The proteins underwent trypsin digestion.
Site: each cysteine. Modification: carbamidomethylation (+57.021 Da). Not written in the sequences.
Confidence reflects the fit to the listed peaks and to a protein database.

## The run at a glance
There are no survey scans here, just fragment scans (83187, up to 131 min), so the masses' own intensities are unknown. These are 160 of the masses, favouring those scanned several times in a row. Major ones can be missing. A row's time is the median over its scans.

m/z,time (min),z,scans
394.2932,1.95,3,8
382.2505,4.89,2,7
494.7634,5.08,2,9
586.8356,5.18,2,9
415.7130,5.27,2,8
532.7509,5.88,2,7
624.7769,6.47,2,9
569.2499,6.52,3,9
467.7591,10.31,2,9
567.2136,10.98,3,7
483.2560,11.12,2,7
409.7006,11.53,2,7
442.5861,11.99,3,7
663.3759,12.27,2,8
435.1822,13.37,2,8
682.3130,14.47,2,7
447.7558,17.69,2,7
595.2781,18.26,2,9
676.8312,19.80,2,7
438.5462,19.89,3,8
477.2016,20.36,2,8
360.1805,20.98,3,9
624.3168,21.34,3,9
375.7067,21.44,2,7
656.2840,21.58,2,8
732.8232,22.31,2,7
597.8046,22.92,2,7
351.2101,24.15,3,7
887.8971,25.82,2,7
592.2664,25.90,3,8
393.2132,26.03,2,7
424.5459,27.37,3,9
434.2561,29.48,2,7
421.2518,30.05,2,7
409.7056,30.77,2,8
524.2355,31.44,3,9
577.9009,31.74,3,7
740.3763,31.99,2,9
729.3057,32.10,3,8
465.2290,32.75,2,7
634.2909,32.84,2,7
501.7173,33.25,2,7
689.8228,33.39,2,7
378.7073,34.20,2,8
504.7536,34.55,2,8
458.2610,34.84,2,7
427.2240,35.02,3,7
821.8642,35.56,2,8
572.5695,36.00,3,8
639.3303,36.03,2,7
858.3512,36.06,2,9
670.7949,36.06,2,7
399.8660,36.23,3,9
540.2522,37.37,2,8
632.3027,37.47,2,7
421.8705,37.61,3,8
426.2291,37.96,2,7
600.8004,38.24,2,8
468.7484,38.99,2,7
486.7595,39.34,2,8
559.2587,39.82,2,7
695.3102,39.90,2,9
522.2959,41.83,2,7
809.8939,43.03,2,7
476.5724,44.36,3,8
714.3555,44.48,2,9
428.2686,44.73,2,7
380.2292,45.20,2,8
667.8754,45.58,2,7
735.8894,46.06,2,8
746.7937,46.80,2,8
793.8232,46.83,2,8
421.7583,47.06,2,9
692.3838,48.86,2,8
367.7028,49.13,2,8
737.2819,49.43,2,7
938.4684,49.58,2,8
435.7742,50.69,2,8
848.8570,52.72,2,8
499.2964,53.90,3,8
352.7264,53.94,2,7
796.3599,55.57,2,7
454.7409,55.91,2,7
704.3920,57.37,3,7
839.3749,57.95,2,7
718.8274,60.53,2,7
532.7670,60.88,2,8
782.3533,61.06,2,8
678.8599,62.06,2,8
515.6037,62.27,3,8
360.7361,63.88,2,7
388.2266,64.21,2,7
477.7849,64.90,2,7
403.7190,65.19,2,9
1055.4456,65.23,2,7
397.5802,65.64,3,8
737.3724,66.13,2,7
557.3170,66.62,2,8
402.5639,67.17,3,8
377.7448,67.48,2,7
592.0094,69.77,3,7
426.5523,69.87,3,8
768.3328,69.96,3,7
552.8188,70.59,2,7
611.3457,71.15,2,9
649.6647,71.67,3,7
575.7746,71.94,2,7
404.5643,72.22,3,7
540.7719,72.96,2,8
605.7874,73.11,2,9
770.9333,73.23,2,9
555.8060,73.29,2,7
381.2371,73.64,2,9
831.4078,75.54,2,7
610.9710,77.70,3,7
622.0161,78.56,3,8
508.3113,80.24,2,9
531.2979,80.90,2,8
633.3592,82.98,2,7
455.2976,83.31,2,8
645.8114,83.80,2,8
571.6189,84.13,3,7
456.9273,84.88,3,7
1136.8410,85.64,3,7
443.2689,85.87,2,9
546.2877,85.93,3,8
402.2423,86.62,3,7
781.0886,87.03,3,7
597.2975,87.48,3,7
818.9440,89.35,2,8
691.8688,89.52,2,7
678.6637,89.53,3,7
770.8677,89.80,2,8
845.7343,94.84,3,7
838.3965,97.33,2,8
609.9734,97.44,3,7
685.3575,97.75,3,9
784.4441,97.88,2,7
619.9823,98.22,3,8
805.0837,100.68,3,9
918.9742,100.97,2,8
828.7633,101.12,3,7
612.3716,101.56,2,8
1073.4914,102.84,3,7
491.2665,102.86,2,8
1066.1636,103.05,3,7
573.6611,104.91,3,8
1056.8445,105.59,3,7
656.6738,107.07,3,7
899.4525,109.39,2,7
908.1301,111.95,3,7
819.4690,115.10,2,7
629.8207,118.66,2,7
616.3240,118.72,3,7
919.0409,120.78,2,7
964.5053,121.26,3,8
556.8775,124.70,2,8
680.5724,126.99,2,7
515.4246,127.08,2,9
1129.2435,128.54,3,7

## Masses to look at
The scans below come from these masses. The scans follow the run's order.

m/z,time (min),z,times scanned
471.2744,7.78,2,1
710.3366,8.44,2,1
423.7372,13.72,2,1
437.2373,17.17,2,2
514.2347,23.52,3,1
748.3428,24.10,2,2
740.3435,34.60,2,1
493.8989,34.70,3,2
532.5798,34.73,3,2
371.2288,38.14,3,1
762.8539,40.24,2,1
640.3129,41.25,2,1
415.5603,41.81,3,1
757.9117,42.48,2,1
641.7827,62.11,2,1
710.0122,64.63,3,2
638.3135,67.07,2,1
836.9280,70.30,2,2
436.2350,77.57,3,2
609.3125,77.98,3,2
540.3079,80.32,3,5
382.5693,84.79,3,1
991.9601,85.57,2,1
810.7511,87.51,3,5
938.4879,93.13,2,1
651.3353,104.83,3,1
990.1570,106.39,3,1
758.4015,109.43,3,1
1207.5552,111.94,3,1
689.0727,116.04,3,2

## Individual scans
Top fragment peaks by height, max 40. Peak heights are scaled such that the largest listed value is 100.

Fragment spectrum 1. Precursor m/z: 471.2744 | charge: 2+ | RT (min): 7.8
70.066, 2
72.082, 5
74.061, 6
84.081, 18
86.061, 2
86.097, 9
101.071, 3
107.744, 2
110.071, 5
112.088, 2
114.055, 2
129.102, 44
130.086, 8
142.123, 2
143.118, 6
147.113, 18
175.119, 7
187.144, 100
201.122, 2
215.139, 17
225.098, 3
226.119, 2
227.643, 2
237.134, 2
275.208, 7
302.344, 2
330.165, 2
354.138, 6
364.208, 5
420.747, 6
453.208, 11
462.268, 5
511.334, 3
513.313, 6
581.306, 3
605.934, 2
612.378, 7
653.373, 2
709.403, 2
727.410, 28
Putative peptide: TIDTHVKK
Probability correct: 0.95
Alternative assignments: none
Fragment annotation: a2 (187.144), y1-18 (129.102), y6 (727.410), immonium K-17 (84.081), y1 (147.113), b2 (215.139), internal DTHV (453.208), immonium L/I (86.097), y1-17 (130.086), y5 (612.378), y2 (275.208), y7^2 (420.747), a1 (74.061), internal DTH (354.138), y6^2 (364.208), p-18^2 (462.268), immonium V (72.082), immonium H (110.071), y4 (511.334), b3 (330.165), y6-18 (709.403), internal HV (237.134)

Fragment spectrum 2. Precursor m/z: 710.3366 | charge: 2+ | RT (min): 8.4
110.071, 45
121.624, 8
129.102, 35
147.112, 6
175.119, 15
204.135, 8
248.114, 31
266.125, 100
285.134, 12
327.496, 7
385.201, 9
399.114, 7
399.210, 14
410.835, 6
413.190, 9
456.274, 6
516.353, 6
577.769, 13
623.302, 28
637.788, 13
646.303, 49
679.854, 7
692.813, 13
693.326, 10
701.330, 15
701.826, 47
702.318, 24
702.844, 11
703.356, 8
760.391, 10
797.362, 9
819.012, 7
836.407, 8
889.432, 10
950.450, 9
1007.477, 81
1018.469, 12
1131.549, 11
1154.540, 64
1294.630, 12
Putative peptide: GAHFGNNVSHSHR
Probability correct: 0.99
Alternative assignments: none
Fragment annotation: b3 (266.125), y9 (1007.477), y10 (1154.540), y11^2 (646.303), p-17^2 (701.826), immonium H (110.071), b3-18 (248.114), y5 (623.302), p-18^2 (701.330), y1 (175.119), y3 (399.210), y11-17^2 (637.788), y10^2 (577.769), internal HF (285.134), y8 (950.450), b4 (413.190), b8 (797.362), y7 (836.407)

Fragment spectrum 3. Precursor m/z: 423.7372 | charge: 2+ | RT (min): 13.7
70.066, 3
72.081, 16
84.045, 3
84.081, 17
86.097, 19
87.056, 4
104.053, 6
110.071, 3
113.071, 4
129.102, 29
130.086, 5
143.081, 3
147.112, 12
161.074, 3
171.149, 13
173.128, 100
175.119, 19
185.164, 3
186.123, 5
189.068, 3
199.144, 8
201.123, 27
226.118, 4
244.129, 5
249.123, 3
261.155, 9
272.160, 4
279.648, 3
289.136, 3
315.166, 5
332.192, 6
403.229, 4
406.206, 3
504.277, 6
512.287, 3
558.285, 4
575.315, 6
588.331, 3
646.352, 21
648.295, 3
Putative peptide: SIAATAANK
Probability correct: 0.99
Alternative assignments: none
Fragment annotation: a2 (173.128), y1-18 (129.102), b2 (201.123), y7 (646.352), immonium L/I (86.097), immonium K-17 (84.081), y1 (147.112), y2 (261.155), y3 (332.192), y5 (504.277), y6 (575.315), y3-17 (315.166), y2-17 (244.129), y1-17 (130.086), y4 (403.229), b3 (272.160), immonium N (87.056), y6-17 (558.285), internal AA (143.081), y6-17^2 (279.648)

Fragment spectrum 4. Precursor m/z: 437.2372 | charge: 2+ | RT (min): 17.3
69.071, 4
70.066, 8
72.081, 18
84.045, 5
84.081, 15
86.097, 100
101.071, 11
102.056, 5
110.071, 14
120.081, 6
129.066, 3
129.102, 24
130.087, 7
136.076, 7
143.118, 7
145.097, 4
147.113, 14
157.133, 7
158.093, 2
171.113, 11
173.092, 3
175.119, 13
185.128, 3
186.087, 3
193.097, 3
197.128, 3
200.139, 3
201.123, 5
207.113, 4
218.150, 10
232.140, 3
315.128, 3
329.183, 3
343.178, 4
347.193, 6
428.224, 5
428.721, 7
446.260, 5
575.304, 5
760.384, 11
Putative peptide: IGQEVEAK
Probability correct: 0.99
Alternative assignments: none
Fragment annotation: immonium L/I (86.097), y1-18 (129.102), immonium V (72.081), immonium K-17 (84.081), y1 (147.113), immonium Q (101.071), y7 (760.384), b2 (171.113), y2 (218.150), a2 (143.118), p-17^2 (428.721), y1-17 (130.087), y3 (347.193), y4 (446.260), y5 (575.304), y2-17 (201.123), immonium E-18 (84.045), immonium E (102.056), y6-18^2 (343.178), internal GQE (315.128), y2-18 (200.139), y3-18 (329.183), internal GQ (186.087), internal GQ-28 (158.093)

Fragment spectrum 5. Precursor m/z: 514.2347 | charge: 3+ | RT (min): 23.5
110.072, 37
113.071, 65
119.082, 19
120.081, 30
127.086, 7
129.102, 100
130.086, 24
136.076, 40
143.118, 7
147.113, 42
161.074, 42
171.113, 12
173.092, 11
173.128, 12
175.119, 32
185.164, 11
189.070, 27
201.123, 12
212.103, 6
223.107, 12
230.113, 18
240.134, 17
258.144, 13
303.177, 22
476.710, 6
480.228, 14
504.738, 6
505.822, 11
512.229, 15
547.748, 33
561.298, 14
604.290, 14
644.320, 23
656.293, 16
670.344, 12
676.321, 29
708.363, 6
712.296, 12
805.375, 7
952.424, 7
Putative peptide: GMGSIAAM(+15.99)ENGSKDR as its M+1 isotope
Probability correct: 0.99
Alternative assignments: none
Fragment annotation: a2 (161.074), y10^2 (547.748), y1 (175.119), y13^2 (676.321), b2 (189.070), y13-64^2 (644.320), internal GSI-18 (240.134), y9^2 (512.229), y9-64^2 (480.228), y11^2 (604.290), internal GSI (258.144), y8 (952.424), y7 (805.375), y8^2 (476.710)

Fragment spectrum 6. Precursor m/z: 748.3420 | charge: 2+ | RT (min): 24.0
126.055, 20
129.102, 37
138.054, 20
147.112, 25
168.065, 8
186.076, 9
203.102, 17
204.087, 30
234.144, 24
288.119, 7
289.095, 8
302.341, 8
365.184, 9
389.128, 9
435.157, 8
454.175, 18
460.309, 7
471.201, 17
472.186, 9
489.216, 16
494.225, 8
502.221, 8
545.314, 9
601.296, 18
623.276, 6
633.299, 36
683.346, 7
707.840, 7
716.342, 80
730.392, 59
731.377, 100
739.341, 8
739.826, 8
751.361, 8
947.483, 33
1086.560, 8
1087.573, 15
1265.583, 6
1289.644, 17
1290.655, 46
Putative peptide: TEGM(+15.99)NPVKEEMSK
Probability correct: 0.99
Alternative assignments: none
Fragment annotation: p-64^2 (716.342), y1-18 (129.102), y11^2 (633.299), y8 (947.483), y1 (147.112), y2 (234.144), y11-64^2 (601.296), a2 (203.102), y3 (365.184), p-18^2 (739.341), b4 (435.157), y4 (494.225), p-17^2 (739.826), y6 (751.361), b3 (288.119), y11 (1265.583), y5 (623.276)

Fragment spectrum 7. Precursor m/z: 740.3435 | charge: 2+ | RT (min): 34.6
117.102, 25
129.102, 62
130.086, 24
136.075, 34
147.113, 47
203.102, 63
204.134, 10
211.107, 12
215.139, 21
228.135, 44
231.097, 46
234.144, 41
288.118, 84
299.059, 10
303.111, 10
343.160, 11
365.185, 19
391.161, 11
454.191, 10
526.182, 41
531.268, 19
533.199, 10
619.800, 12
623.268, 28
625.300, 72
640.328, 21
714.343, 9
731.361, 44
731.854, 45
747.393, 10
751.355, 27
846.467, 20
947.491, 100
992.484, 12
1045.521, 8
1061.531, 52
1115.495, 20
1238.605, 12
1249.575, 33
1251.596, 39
Compared with scan 6, this peptide measures about 16.00 Da lighter. Shared peaks include scan 6's b3, y1, y2, y3, y5, y6 and y8. Shifted by that mass, divided by the ion's charge: scan 6's y11 to 1249.575, y11^2 to 625.300.
Putative peptide: TEGMNPVKEEMSK
Probability correct: 0.99
Alternative assignments: none
Fragment annotation: y8 (947.491), b3 (288.118), y11^2 (625.300), a2 (203.102), y1-18 (129.102), y9 (1061.531), y1 (147.113), b2 (231.097), y2 (234.144), y11 (1249.575), y5 (623.268), y6 (751.355), y1-17 (130.086), b10 (1115.495), y3 (365.185), y9^2 (531.268), b5 (533.199), internal GMN (303.111), internal PVKEEM (714.343)

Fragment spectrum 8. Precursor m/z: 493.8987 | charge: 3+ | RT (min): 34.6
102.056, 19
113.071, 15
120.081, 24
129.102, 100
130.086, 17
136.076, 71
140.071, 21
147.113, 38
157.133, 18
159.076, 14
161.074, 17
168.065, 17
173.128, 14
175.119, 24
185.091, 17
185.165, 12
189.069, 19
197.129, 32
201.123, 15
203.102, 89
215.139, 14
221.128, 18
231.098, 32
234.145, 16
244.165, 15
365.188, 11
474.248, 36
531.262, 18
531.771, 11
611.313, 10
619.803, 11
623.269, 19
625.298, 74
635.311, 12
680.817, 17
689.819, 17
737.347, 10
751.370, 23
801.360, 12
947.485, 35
The same neutral mass as scan 7, at another charge and at about the same time. Shared peaks include scan 7's y1, y2, y3, y5, y6, y8, y9^2 and y11^2.
Putative peptide: TEGMNPVKEEMSK
Probability correct: 0.99
Alternative assignments: none
Fragment annotation: y1-18 (129.102), a2 (203.102), y11^2 (625.298), y1 (147.113), y8^2 (474.248), y8 (947.485), internal PV (197.129), b2 (231.098), y6 (751.370), y5 (623.269), internal GM (189.069), immonium E (102.056), y9^2 (531.262), y12^2 (689.819), y1-17 (130.086), y12-18^2 (680.817), internal GM-28 (161.074), y2 (234.145), y3 (365.188)

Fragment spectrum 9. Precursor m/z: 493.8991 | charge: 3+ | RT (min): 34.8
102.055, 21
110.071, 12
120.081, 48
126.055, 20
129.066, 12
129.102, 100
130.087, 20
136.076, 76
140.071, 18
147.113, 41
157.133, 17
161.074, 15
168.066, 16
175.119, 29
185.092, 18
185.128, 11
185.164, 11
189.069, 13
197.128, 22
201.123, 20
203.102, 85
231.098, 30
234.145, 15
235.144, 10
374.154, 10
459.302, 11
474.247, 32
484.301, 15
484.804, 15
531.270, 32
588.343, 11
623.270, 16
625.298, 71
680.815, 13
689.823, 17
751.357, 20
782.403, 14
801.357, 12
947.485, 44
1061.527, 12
The same precursor as scan 8 and at about the same time. The peaks in common include that scan's y2, y5, y6, y8, y8^2, y9^2, y11^2 and y12^2.
Putative peptide: TEGMNPVKEEMSK
Probability correct: 0.99
Alternative assignments: none
Fragment annotation: y1-18 (129.102), a2 (203.102), y11^2 (625.298), y8 (947.485), y1 (147.113), y9^2 (531.270), y8^2 (474.247), b2 (231.098), internal PV (197.128), immonium E (102.055), y6 (751.357), y1-17 (130.087), y12^2 (689.823), y5 (623.270), y2 (234.145), internal GM-28 (161.074), y12-18^2 (680.815), internal GM (189.069), y9 (1061.527)

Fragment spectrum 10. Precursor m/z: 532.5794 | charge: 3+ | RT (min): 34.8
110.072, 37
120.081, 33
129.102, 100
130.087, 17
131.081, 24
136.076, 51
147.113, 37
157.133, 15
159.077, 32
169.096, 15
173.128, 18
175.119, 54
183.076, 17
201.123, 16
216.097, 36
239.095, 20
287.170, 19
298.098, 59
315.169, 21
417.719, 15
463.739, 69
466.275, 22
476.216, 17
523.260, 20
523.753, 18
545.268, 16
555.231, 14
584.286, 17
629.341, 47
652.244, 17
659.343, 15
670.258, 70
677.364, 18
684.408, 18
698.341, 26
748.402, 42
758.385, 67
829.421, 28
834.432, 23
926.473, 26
Putative peptide: CHSAVDPAEYYKR
Probability correct: 0.99
Alternative assignments: none
Fragment annotation: b6 (670.258), y7^2 (463.739), y5 (758.385), b2 (298.098), y1 (175.119), immonium Y (136.076), y4 (629.341), immonium H (110.072), internal SA (159.077), y6 (829.421), y7 (926.473), internal SA-28 (131.081), y3 (466.275), y4^2 (315.169), b6-18 (652.244), internal PA (169.096), b5 (555.231)

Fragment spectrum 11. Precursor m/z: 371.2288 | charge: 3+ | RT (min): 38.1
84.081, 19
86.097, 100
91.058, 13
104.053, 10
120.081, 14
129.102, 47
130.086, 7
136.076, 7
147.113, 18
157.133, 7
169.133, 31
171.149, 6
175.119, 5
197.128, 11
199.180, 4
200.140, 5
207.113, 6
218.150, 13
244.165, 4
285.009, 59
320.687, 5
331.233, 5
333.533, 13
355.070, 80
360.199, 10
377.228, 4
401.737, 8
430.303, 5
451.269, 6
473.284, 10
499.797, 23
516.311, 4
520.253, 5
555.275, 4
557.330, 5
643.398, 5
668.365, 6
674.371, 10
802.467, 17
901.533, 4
Putative peptide: LPVKEDVIAK
Probability correct: 0.99
Alternative assignments: none
Fragment annotation: immonium L/I (86.097), y1-18 (129.102), y9^2 (499.797), immonium K-17 (84.081), y1 (147.113), y7 (802.467), y2 (218.150), y9^3 (333.533), y6 (674.371), y7^2 (401.737), y1-17 (130.086), y8^2 (451.269), internal PVKEDV (668.365), y3 (331.233), y4 (430.303), y2-18 (200.140), y8 (901.533)

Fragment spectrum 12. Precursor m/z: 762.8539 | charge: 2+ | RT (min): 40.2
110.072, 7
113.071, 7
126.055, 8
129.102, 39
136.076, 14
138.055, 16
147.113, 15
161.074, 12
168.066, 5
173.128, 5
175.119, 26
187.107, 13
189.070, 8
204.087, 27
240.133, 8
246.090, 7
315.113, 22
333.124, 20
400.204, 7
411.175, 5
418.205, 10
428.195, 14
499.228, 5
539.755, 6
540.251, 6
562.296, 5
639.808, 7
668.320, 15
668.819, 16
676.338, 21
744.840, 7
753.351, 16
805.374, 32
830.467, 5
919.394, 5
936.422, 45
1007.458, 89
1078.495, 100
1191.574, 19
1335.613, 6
Putative peptide: GMGSIAAMENGSKDR as its M+1 isotope
Probability correct: 0.99
Alternative assignments: none
Fragment annotation: y10 (1078.495), y9 (1007.458), y8 (936.422), y7 (805.374), y1 (175.119), b4-18 (315.113), y6 (676.338), b4 (333.124), y11 (1191.574), y13^2 isotope (668.819), p-18^2 (753.351), y13^2 (668.320), b5-18 (428.195), a2 (161.074), b2 (189.070), y12^2 (639.808), b3 (246.090), y10^2 (539.755), b6-18 (499.228), y5 (562.296), y8-17 (919.394)

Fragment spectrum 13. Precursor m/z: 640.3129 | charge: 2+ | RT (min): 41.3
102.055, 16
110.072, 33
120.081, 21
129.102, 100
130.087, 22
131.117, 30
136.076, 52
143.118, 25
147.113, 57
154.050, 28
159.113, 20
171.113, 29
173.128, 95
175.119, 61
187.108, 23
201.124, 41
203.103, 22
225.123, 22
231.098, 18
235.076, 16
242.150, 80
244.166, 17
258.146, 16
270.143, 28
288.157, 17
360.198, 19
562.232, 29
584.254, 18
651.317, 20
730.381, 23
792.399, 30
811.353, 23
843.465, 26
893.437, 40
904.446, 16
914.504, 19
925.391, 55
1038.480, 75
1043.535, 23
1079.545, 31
Putative peptide: IQINCYQGQR
Probability correct: 0.99
Alternative assignments: none
Fragment annotation: b2 (242.150), y8 (1038.480), y1 (175.119), y7 (925.391), immonium Y (136.076), y6 (811.353), b2-17 (225.123), y5 (651.317), y3 (360.198)

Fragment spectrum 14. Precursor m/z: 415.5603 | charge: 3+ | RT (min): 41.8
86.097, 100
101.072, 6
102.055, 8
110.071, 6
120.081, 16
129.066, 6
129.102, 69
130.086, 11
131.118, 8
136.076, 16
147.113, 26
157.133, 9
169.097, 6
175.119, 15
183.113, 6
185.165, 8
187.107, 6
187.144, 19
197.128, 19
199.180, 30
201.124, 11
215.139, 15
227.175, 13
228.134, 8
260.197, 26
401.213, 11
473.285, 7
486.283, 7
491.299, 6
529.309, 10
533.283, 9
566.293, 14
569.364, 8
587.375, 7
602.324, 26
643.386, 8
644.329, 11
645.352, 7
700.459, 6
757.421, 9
Putative peptide: LCTLLDKPER
Probability correct: 0.50
Alternative assignments: ICTLLDKPER [0.50]
Fragment annotation, taking the likeliest candidate: immonium L/I (86.097), y1 (175.119), y9^2 (566.293), y5 (644.329), y3 (401.213), y4 (529.309), y6 (757.421), immonium E (102.055), y8^2 (486.283)

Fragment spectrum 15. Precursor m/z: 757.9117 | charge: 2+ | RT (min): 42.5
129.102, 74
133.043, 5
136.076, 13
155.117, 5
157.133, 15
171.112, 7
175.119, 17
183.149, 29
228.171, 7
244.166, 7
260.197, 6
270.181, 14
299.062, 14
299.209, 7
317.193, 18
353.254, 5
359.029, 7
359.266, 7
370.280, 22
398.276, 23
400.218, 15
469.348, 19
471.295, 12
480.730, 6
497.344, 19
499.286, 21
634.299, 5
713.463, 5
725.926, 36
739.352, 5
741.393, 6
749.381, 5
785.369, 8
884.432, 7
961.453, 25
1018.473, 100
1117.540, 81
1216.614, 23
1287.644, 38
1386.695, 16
Putative peptide: KVAVVGGGNVAMDAAR
Probability correct: 0.99
Alternative assignments: none
Fragment annotation: y11 (1018.473), y12 (1117.540), y14 (1287.644), y10 (961.453), y13 (1216.614), b4 (398.276), a4 (370.280), a5 (469.348), b5 (497.344), y3 (317.193), y1 (175.119), internal VAV (270.181), b2 (228.171), b3 (299.209), internal VA (171.112), y6 (634.299)

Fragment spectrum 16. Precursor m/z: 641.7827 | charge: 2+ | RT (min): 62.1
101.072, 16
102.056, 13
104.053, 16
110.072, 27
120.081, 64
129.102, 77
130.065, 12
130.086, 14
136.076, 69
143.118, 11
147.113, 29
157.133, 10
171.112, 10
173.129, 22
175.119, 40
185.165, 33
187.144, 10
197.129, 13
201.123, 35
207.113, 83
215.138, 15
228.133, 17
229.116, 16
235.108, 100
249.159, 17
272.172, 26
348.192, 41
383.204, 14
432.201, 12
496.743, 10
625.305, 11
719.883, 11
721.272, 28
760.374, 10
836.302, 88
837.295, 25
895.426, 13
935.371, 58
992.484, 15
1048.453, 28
Putative peptide: SFLVDCECPR
Probability correct: 0.99
Alternative assignments: none
Fragment annotation: b2 (235.108), y6 (836.302), a2 (207.113), immonium F (120.081), y7 (935.371), b3 (348.192), y1 (175.119), y8 (1048.453), y5 (721.272), y2 (272.172), immonium E (102.056), y3 (432.201)

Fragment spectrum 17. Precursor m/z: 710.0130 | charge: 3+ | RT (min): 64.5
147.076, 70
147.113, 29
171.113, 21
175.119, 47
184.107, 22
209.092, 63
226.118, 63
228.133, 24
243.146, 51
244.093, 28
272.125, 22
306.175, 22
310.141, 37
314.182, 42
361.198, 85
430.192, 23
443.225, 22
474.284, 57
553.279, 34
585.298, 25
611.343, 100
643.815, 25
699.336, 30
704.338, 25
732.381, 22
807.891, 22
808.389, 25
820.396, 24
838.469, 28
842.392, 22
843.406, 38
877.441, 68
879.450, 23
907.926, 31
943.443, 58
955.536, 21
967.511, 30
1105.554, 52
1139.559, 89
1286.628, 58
Putative peptide: NKAEAAEQFGDEQVHIWR
Probability correct: 0.99
Alternative assignments: none
Fragment annotation: y4 (611.343), y9 (1139.559), y2 (361.198), b2-17 (226.118), y10 (1286.628), y16^2 (943.443), y3 (474.284), b2 (243.146), y1 (175.119), b3 (314.182), y14^2 (843.406), y15^2 (907.926), y11-17^2 (699.336), y7 (967.511), y6 (838.469), y13^2 isotope (808.389), p-17^3 (704.338), y10^2 (643.815), b6 (585.298), internal QV (228.133), internal AEA (272.125), y13^2 (807.891), y4^2 (306.175), b4 (443.225), b8 (842.392)

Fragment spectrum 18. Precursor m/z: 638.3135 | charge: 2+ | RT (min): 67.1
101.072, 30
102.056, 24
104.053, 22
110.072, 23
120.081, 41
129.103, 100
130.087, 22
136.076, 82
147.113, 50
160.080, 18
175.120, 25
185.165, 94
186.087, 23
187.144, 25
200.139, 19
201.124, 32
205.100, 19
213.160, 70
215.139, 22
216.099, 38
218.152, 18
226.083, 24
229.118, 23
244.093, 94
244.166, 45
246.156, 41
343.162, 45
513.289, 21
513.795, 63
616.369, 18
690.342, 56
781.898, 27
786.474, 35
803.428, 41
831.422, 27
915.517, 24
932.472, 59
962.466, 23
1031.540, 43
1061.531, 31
Putative peptide: NEVELSLEDAR as its M+1 isotope
Probability correct: 0.99
Alternative assignments: none
Fragment annotation: b2 (244.093), y8 (932.472), y6 (690.342), b3 (343.162), y9 (1031.540), y7 (803.428), y2 (246.156), a2 (216.099), y1 (175.120), b2-18 (226.083), immonium E (102.056)

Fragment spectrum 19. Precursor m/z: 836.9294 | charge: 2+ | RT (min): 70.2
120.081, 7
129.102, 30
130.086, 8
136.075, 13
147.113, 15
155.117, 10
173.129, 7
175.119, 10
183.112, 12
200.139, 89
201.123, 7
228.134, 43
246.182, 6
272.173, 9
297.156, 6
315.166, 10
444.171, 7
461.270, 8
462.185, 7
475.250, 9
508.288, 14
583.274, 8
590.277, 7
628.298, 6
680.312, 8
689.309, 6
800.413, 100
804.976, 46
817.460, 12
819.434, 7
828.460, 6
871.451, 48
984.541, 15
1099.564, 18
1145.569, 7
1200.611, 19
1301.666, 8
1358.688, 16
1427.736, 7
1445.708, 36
Putative peptide: NISGTTDLAPLDEQAK
Probability correct: 0.90
Alternative assignments: none
Fragment annotation: y7 (800.413), a2 (200.139), y8 (871.451), b2 (228.134), y14 (1445.708), y1-18 (129.102), y11 (1200.611), y10 (1099.564), y13 (1358.688), y1 (147.113), y9 (984.541), b3 (315.166), y4 (475.250), y12 (1301.666), y1-17 (130.086), internal PLDEQ (583.274), y5 (590.277), internal DEQA (444.171), y2-17 (201.123), b3-18 (297.156), b7 (689.309)

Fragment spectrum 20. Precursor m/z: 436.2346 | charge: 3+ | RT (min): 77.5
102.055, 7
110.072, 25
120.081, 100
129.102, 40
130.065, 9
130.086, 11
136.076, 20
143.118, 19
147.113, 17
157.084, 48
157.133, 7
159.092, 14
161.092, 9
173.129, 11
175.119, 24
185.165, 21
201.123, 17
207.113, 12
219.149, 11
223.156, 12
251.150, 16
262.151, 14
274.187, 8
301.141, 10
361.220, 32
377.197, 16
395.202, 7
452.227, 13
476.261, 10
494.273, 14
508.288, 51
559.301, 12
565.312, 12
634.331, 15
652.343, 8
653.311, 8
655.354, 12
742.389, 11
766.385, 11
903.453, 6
Putative peptide: HIGSVASFFVSR
Probability correct: 0.99
Alternative assignments: none
Fragment annotation: immonium F (120.081), y4 (508.288), y3 (361.220), immonium H (110.072), y1 (175.119), b2 (251.150), b4-18 (377.197), b7-18 (634.331), b5 (494.273), y2 (262.151), y5 (655.354), b6 (565.312), a2 (223.156), y6 (742.389), b5-18 (476.261), b7 (652.343), b4 (395.202)

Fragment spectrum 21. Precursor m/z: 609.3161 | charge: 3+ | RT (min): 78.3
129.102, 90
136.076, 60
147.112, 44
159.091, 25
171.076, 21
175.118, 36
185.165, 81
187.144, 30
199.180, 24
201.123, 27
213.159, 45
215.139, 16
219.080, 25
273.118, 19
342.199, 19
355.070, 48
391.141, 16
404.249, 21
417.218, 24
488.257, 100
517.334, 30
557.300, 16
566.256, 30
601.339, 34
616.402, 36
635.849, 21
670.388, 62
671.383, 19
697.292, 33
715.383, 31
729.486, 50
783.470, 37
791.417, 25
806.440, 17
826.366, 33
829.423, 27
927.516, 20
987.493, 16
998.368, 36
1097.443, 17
Putative peptide: HLEADMEDGVLVIKEK
Probability correct: 0.90
Alternative assignments: none
Fragment annotation: y1-18 (129.102), y6 (729.486), y1 (147.112), y5 (616.402), b6 (697.292), y4 (517.334), b5 (566.256), y3 (404.249)

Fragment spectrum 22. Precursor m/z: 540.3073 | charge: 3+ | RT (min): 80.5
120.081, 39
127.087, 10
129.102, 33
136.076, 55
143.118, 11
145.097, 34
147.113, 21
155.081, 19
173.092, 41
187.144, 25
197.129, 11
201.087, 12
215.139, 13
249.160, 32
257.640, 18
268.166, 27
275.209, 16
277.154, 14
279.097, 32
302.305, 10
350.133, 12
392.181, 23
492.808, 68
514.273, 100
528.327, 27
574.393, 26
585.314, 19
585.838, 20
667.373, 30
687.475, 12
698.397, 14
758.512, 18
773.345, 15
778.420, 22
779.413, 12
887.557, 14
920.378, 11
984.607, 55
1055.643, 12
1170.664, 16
Putative peptide: ATLYDAPEAISLVKK
Probability correct: 0.99
Alternative assignments: none
Fragment annotation: y9^2 (492.808), y9 (984.607), immonium Y (136.076), b2 (173.092), a2 (145.097), y1-18 (129.102), internal YD (279.097), internal LY-28 (249.160), y12^2 (667.373), b3-18 (268.166), y10^2 (528.327), y5 (574.393), internal TL-28 (187.144), internal LYD (392.181), y1 (147.113), y11^2 (585.838), b2-18 (155.081), y7 (758.512), y2 (275.209), y11 (1170.664), internal LY (277.154), y8 (887.557), internal TL (215.139), internal YDA (350.133), internal EA (201.087), y6 (687.475), y10 (1055.643), internal TL-18 (197.129)

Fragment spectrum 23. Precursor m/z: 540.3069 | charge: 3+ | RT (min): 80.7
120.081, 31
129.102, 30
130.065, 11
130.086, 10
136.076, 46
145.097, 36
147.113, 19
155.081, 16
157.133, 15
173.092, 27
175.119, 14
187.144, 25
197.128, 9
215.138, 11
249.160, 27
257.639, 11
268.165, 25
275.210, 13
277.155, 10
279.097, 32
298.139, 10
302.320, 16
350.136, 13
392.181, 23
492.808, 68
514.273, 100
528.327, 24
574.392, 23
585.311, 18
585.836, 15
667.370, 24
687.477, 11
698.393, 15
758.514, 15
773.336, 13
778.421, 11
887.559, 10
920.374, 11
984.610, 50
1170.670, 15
The same precursor as scan 22 and at about the same time. The peaks in common include that scan's y7, y8, y9, y9^2, y10^2, y11, y11^2 and y12^2.
Putative peptide: ATLYDAPEAISLVKK
Probability correct: 0.99
Alternative assignments: none
Fragment annotation: y9^2 (492.808), y9 (984.610), immonium Y (136.076), a2 (145.097), internal YD (279.097), y1-18 (129.102), internal LY-28 (249.160), b2 (173.092), internal TL-28 (187.144), b3-18 (268.165), y10^2 (528.327), y12^2 (667.370), y5 (574.392), internal LYD (392.181), y1 (147.113), b2-18 (155.081), y7 (758.514), y11 (1170.670), y11^2 (585.836), internal YDA (350.136), y2 (275.210), internal TL (215.138), y6 (687.477), internal LY (277.155), internal APE (298.139), y8 (887.559), y1-17 (130.086), internal TL-18 (197.128)

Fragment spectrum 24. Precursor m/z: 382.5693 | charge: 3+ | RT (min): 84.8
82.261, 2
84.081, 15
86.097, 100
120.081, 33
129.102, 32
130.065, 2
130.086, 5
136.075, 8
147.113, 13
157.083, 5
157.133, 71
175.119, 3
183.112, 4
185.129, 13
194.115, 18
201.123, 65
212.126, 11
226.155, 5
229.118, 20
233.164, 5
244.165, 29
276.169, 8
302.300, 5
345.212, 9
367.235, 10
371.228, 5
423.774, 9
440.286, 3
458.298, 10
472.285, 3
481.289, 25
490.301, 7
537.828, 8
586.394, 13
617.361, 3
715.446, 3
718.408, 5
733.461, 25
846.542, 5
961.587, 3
Putative peptide: ALDIFKLTPK
Probability correct: 0.99
Alternative assignments: none
Fragment annotation: immonium L/I (86.097), a2 (157.133), internal LD-28 (201.123), immonium F (120.081), y1-18 (129.102), y2 (244.165), y6 (733.461), y8^2 (481.289), internal LD (229.118), immonium K-17 (84.081), b2 (185.129), y1 (147.113), y5 (586.394), y6^2 (367.235), y4 (458.298), y7^2 (423.774), y3 (345.212), y9^2 (537.828), internal FK (276.169), internal FKLT (490.301), y1-17 (130.086), y7 (846.542), y2-18 (226.155), y8 (961.587), y8-18^2 (472.285), y4-18 (440.286), y6-18 (715.446)

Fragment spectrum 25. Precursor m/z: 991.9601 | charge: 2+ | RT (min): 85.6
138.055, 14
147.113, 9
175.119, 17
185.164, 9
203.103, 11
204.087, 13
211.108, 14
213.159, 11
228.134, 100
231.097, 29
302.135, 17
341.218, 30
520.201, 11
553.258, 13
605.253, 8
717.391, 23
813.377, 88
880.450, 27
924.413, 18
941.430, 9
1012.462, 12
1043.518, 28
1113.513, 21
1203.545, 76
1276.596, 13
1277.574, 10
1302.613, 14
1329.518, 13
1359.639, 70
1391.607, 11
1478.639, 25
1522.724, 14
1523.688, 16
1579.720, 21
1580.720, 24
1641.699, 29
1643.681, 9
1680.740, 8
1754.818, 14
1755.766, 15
Putative peptide: TEATGYGVCYYTQEALR as its M+1 isotope
Probability correct: 0.99
Alternative assignments: none
Fragment annotation: y9 (1203.545), y11 (1359.639), b2 (231.097), y8 (1043.518), y7 (880.450), y13 isotope (1580.720), y6 (717.391), y13 (1579.720), y1 (175.119), b3 (302.135), y10 (1302.613), a2 (203.103), b6-18 (605.253)

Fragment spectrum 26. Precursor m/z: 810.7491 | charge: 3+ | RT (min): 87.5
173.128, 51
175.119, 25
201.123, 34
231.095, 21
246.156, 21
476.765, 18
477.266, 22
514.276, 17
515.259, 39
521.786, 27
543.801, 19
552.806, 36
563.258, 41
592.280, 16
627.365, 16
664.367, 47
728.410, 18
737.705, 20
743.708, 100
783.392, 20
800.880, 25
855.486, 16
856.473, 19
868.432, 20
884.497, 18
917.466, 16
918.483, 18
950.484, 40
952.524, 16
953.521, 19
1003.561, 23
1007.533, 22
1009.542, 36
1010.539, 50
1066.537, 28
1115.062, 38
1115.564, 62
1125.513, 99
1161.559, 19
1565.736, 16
Putative peptide: no confident match

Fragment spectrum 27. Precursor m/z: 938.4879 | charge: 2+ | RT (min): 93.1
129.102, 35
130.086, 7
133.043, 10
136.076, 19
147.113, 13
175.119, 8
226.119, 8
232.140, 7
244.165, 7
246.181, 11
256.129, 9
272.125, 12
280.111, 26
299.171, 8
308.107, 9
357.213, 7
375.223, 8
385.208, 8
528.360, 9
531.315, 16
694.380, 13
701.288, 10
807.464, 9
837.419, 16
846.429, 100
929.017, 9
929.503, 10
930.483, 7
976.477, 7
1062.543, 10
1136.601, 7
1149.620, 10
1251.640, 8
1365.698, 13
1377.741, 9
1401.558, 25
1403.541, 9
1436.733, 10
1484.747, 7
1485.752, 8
Putative peptide: IAPGTANDDTLLYGVEVK
Probability correct: 0.99
Alternative assignments: none
Fragment annotation: y16^2 (846.429), y1-18 (129.102), immonium Y (136.076), y16-18^2 (837.419), y5 (531.315), y6 (694.380), y1 (147.113), y12 (1365.698), y2 (246.181), y13 (1436.733), internal PGT (256.129), y7 (807.464), y11 (1251.640), y3 (375.223), internal GVEV (385.208), b15-17 isotope (1485.752), internal APG (226.119), y3-18 (357.213), y1-17 (130.086), b15-17 (1484.747)

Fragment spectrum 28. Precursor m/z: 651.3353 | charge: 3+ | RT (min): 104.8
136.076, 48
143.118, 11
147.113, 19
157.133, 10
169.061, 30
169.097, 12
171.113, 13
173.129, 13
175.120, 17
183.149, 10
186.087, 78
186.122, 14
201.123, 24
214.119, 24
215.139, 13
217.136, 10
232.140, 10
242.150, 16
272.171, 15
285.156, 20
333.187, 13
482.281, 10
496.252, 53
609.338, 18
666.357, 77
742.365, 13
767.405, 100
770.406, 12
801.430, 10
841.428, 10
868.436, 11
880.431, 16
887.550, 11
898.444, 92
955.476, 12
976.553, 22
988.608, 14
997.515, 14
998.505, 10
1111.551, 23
Putative peptide: GQVSELGAVNVMTGIYTGR
Probability correct: 0.99
Alternative assignments: none
Fragment annotation: y7 (767.405), y8 (898.444), b2 (186.087), y6 (666.357), y4 (496.252), immonium Y (136.076), b2-17 (169.061), internal VN (214.119), y10 (1111.551), b3 (285.156), y5 (609.338), y1 (175.120), internal LGA (242.150), y8-18 (880.431), y9 (997.515), internal VN-28 (186.122), internal LG (171.113), b8 (742.365), y3 (333.187), b10 (955.476), internal LG-28 (143.118), b9 (841.428), y2 (232.140)

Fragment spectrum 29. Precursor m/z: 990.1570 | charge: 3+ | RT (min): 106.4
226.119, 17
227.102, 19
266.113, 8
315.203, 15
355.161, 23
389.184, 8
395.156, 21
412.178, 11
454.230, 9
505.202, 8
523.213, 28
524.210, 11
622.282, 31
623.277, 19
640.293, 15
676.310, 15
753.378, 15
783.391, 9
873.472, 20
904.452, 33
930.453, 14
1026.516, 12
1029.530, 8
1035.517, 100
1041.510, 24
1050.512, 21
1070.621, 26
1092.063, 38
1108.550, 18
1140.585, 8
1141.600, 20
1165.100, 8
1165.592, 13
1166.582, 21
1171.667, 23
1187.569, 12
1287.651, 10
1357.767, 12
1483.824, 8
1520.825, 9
Putative peptide: no peptide assigned

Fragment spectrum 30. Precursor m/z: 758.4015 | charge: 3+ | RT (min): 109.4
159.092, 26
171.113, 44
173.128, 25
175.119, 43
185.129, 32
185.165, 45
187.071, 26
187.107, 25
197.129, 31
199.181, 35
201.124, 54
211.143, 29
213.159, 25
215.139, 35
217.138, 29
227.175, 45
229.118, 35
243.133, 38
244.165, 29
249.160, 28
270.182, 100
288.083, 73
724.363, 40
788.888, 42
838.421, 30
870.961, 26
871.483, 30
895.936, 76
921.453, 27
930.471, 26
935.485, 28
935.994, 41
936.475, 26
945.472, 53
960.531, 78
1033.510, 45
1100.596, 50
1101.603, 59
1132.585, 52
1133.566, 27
Putative peptide: IGVLVDVETDVVNDAVKEMAR as its M+1 isotope
Probability correct: 0.99
Alternative assignments: none
Fragment annotation: b3 (270.182), y16^2 (895.936), y17^2 (945.472), y10 (1132.585), y9 (1033.510), b2 (171.113), y1 (175.119), y14^2 (788.888), y13^2 (724.363), y15^2 (838.421)

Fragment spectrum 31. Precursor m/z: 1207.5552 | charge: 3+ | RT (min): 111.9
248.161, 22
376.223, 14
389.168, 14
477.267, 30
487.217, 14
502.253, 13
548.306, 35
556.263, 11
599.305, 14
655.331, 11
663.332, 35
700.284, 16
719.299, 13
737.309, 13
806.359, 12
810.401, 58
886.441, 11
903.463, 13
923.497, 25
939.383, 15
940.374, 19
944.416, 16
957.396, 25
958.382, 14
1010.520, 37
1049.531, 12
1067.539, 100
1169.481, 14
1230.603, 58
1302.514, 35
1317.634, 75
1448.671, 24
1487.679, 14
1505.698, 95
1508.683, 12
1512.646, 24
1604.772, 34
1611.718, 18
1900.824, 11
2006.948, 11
Putative peptide: AATNESYGYTEDPIVSSDIVGMSYGSLFDATQTK as its M+3 isotope
Probability correct: 0.99
Alternative assignments: none
Fragment annotation: y10 (1067.539), y14 (1505.698), y12 (1317.634), y7 (810.401), y11 (1230.603), y9 (1010.520), y6 (663.332), b12 (1302.514), y5 (548.306), y15 (1604.772), y4 (477.267), b9 (957.396), b14 (1512.646), y13 (1448.671), y2 (248.161), b9-17 (940.374), b15 (1611.718), b9-18 (939.383), internal PIVSSD (599.305), b11-18 (1169.481), y14-18 (1487.679), internal VSSD (389.168), b5 (487.217), y3 (376.223), b7-18 (719.299), b7 (737.309), y10-18 (1049.531), b18 (1900.824), y19 (2006.948)

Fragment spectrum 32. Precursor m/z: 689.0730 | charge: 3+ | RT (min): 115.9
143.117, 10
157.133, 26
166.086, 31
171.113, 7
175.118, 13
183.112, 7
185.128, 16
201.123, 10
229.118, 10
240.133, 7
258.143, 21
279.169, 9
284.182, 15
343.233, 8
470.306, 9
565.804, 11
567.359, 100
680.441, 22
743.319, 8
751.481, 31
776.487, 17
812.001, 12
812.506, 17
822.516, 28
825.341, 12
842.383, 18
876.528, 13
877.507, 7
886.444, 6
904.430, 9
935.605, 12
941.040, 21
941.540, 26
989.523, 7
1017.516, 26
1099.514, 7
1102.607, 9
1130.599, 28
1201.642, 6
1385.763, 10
Putative peptide: unidentified

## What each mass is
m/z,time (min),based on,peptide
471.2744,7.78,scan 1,TIDTHVKK
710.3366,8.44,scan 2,GAHFGNNVSHSHR
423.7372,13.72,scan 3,SIAATAANK
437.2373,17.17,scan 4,IGQEVEAK
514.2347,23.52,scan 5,GMGSIAAM(+15.99)ENGSKDR as its M+1 isotope
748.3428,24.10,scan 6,TEGM(+15.99)NPVKEEMSK
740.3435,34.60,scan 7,TEGMNPVKEEMSK
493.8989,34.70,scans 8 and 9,TEGMNPVKEEMSK
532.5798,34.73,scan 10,CHSAVDPAEYYKR
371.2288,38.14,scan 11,LPVKEDVIAK
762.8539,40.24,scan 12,GMGSIAAMENGSKDR as its M+1 isotope
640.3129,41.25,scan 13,IQINCYQGQR
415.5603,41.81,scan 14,LCTLLDKPER (I or L uncertain)
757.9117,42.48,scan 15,KVAVVGGGNVAMDAAR
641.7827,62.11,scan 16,SFLVDCECPR
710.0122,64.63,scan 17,NKAEAAEQFGDEQVHIWR
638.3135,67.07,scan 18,NEVELSLEDAR as its M+1 isotope
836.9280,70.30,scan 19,NISGTTDLAPLDEQAK
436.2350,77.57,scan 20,HIGSVASFFVSR
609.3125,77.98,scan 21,HLEADMEDGVLVIKEK
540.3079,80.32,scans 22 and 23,ATLYDAPEAISLVKK
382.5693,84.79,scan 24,ALDIFKLTPK
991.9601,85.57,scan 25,TEATGYGVCYYTQEALR as its M+1 isotope
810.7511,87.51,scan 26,unlabelled
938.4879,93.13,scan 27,IAPGTANDDTLLYGVEVK
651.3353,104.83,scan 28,GQVSELGAVNVMTGIYTGR
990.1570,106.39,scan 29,unlabelled
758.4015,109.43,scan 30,IGVLVDVETDVVNDAVKEMAR as its M+1 isotope
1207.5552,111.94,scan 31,AATNESYGYTEDPIVSSDIVGMSYGSLFDATQTK as its M+3 isotope
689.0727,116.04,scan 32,unlabelled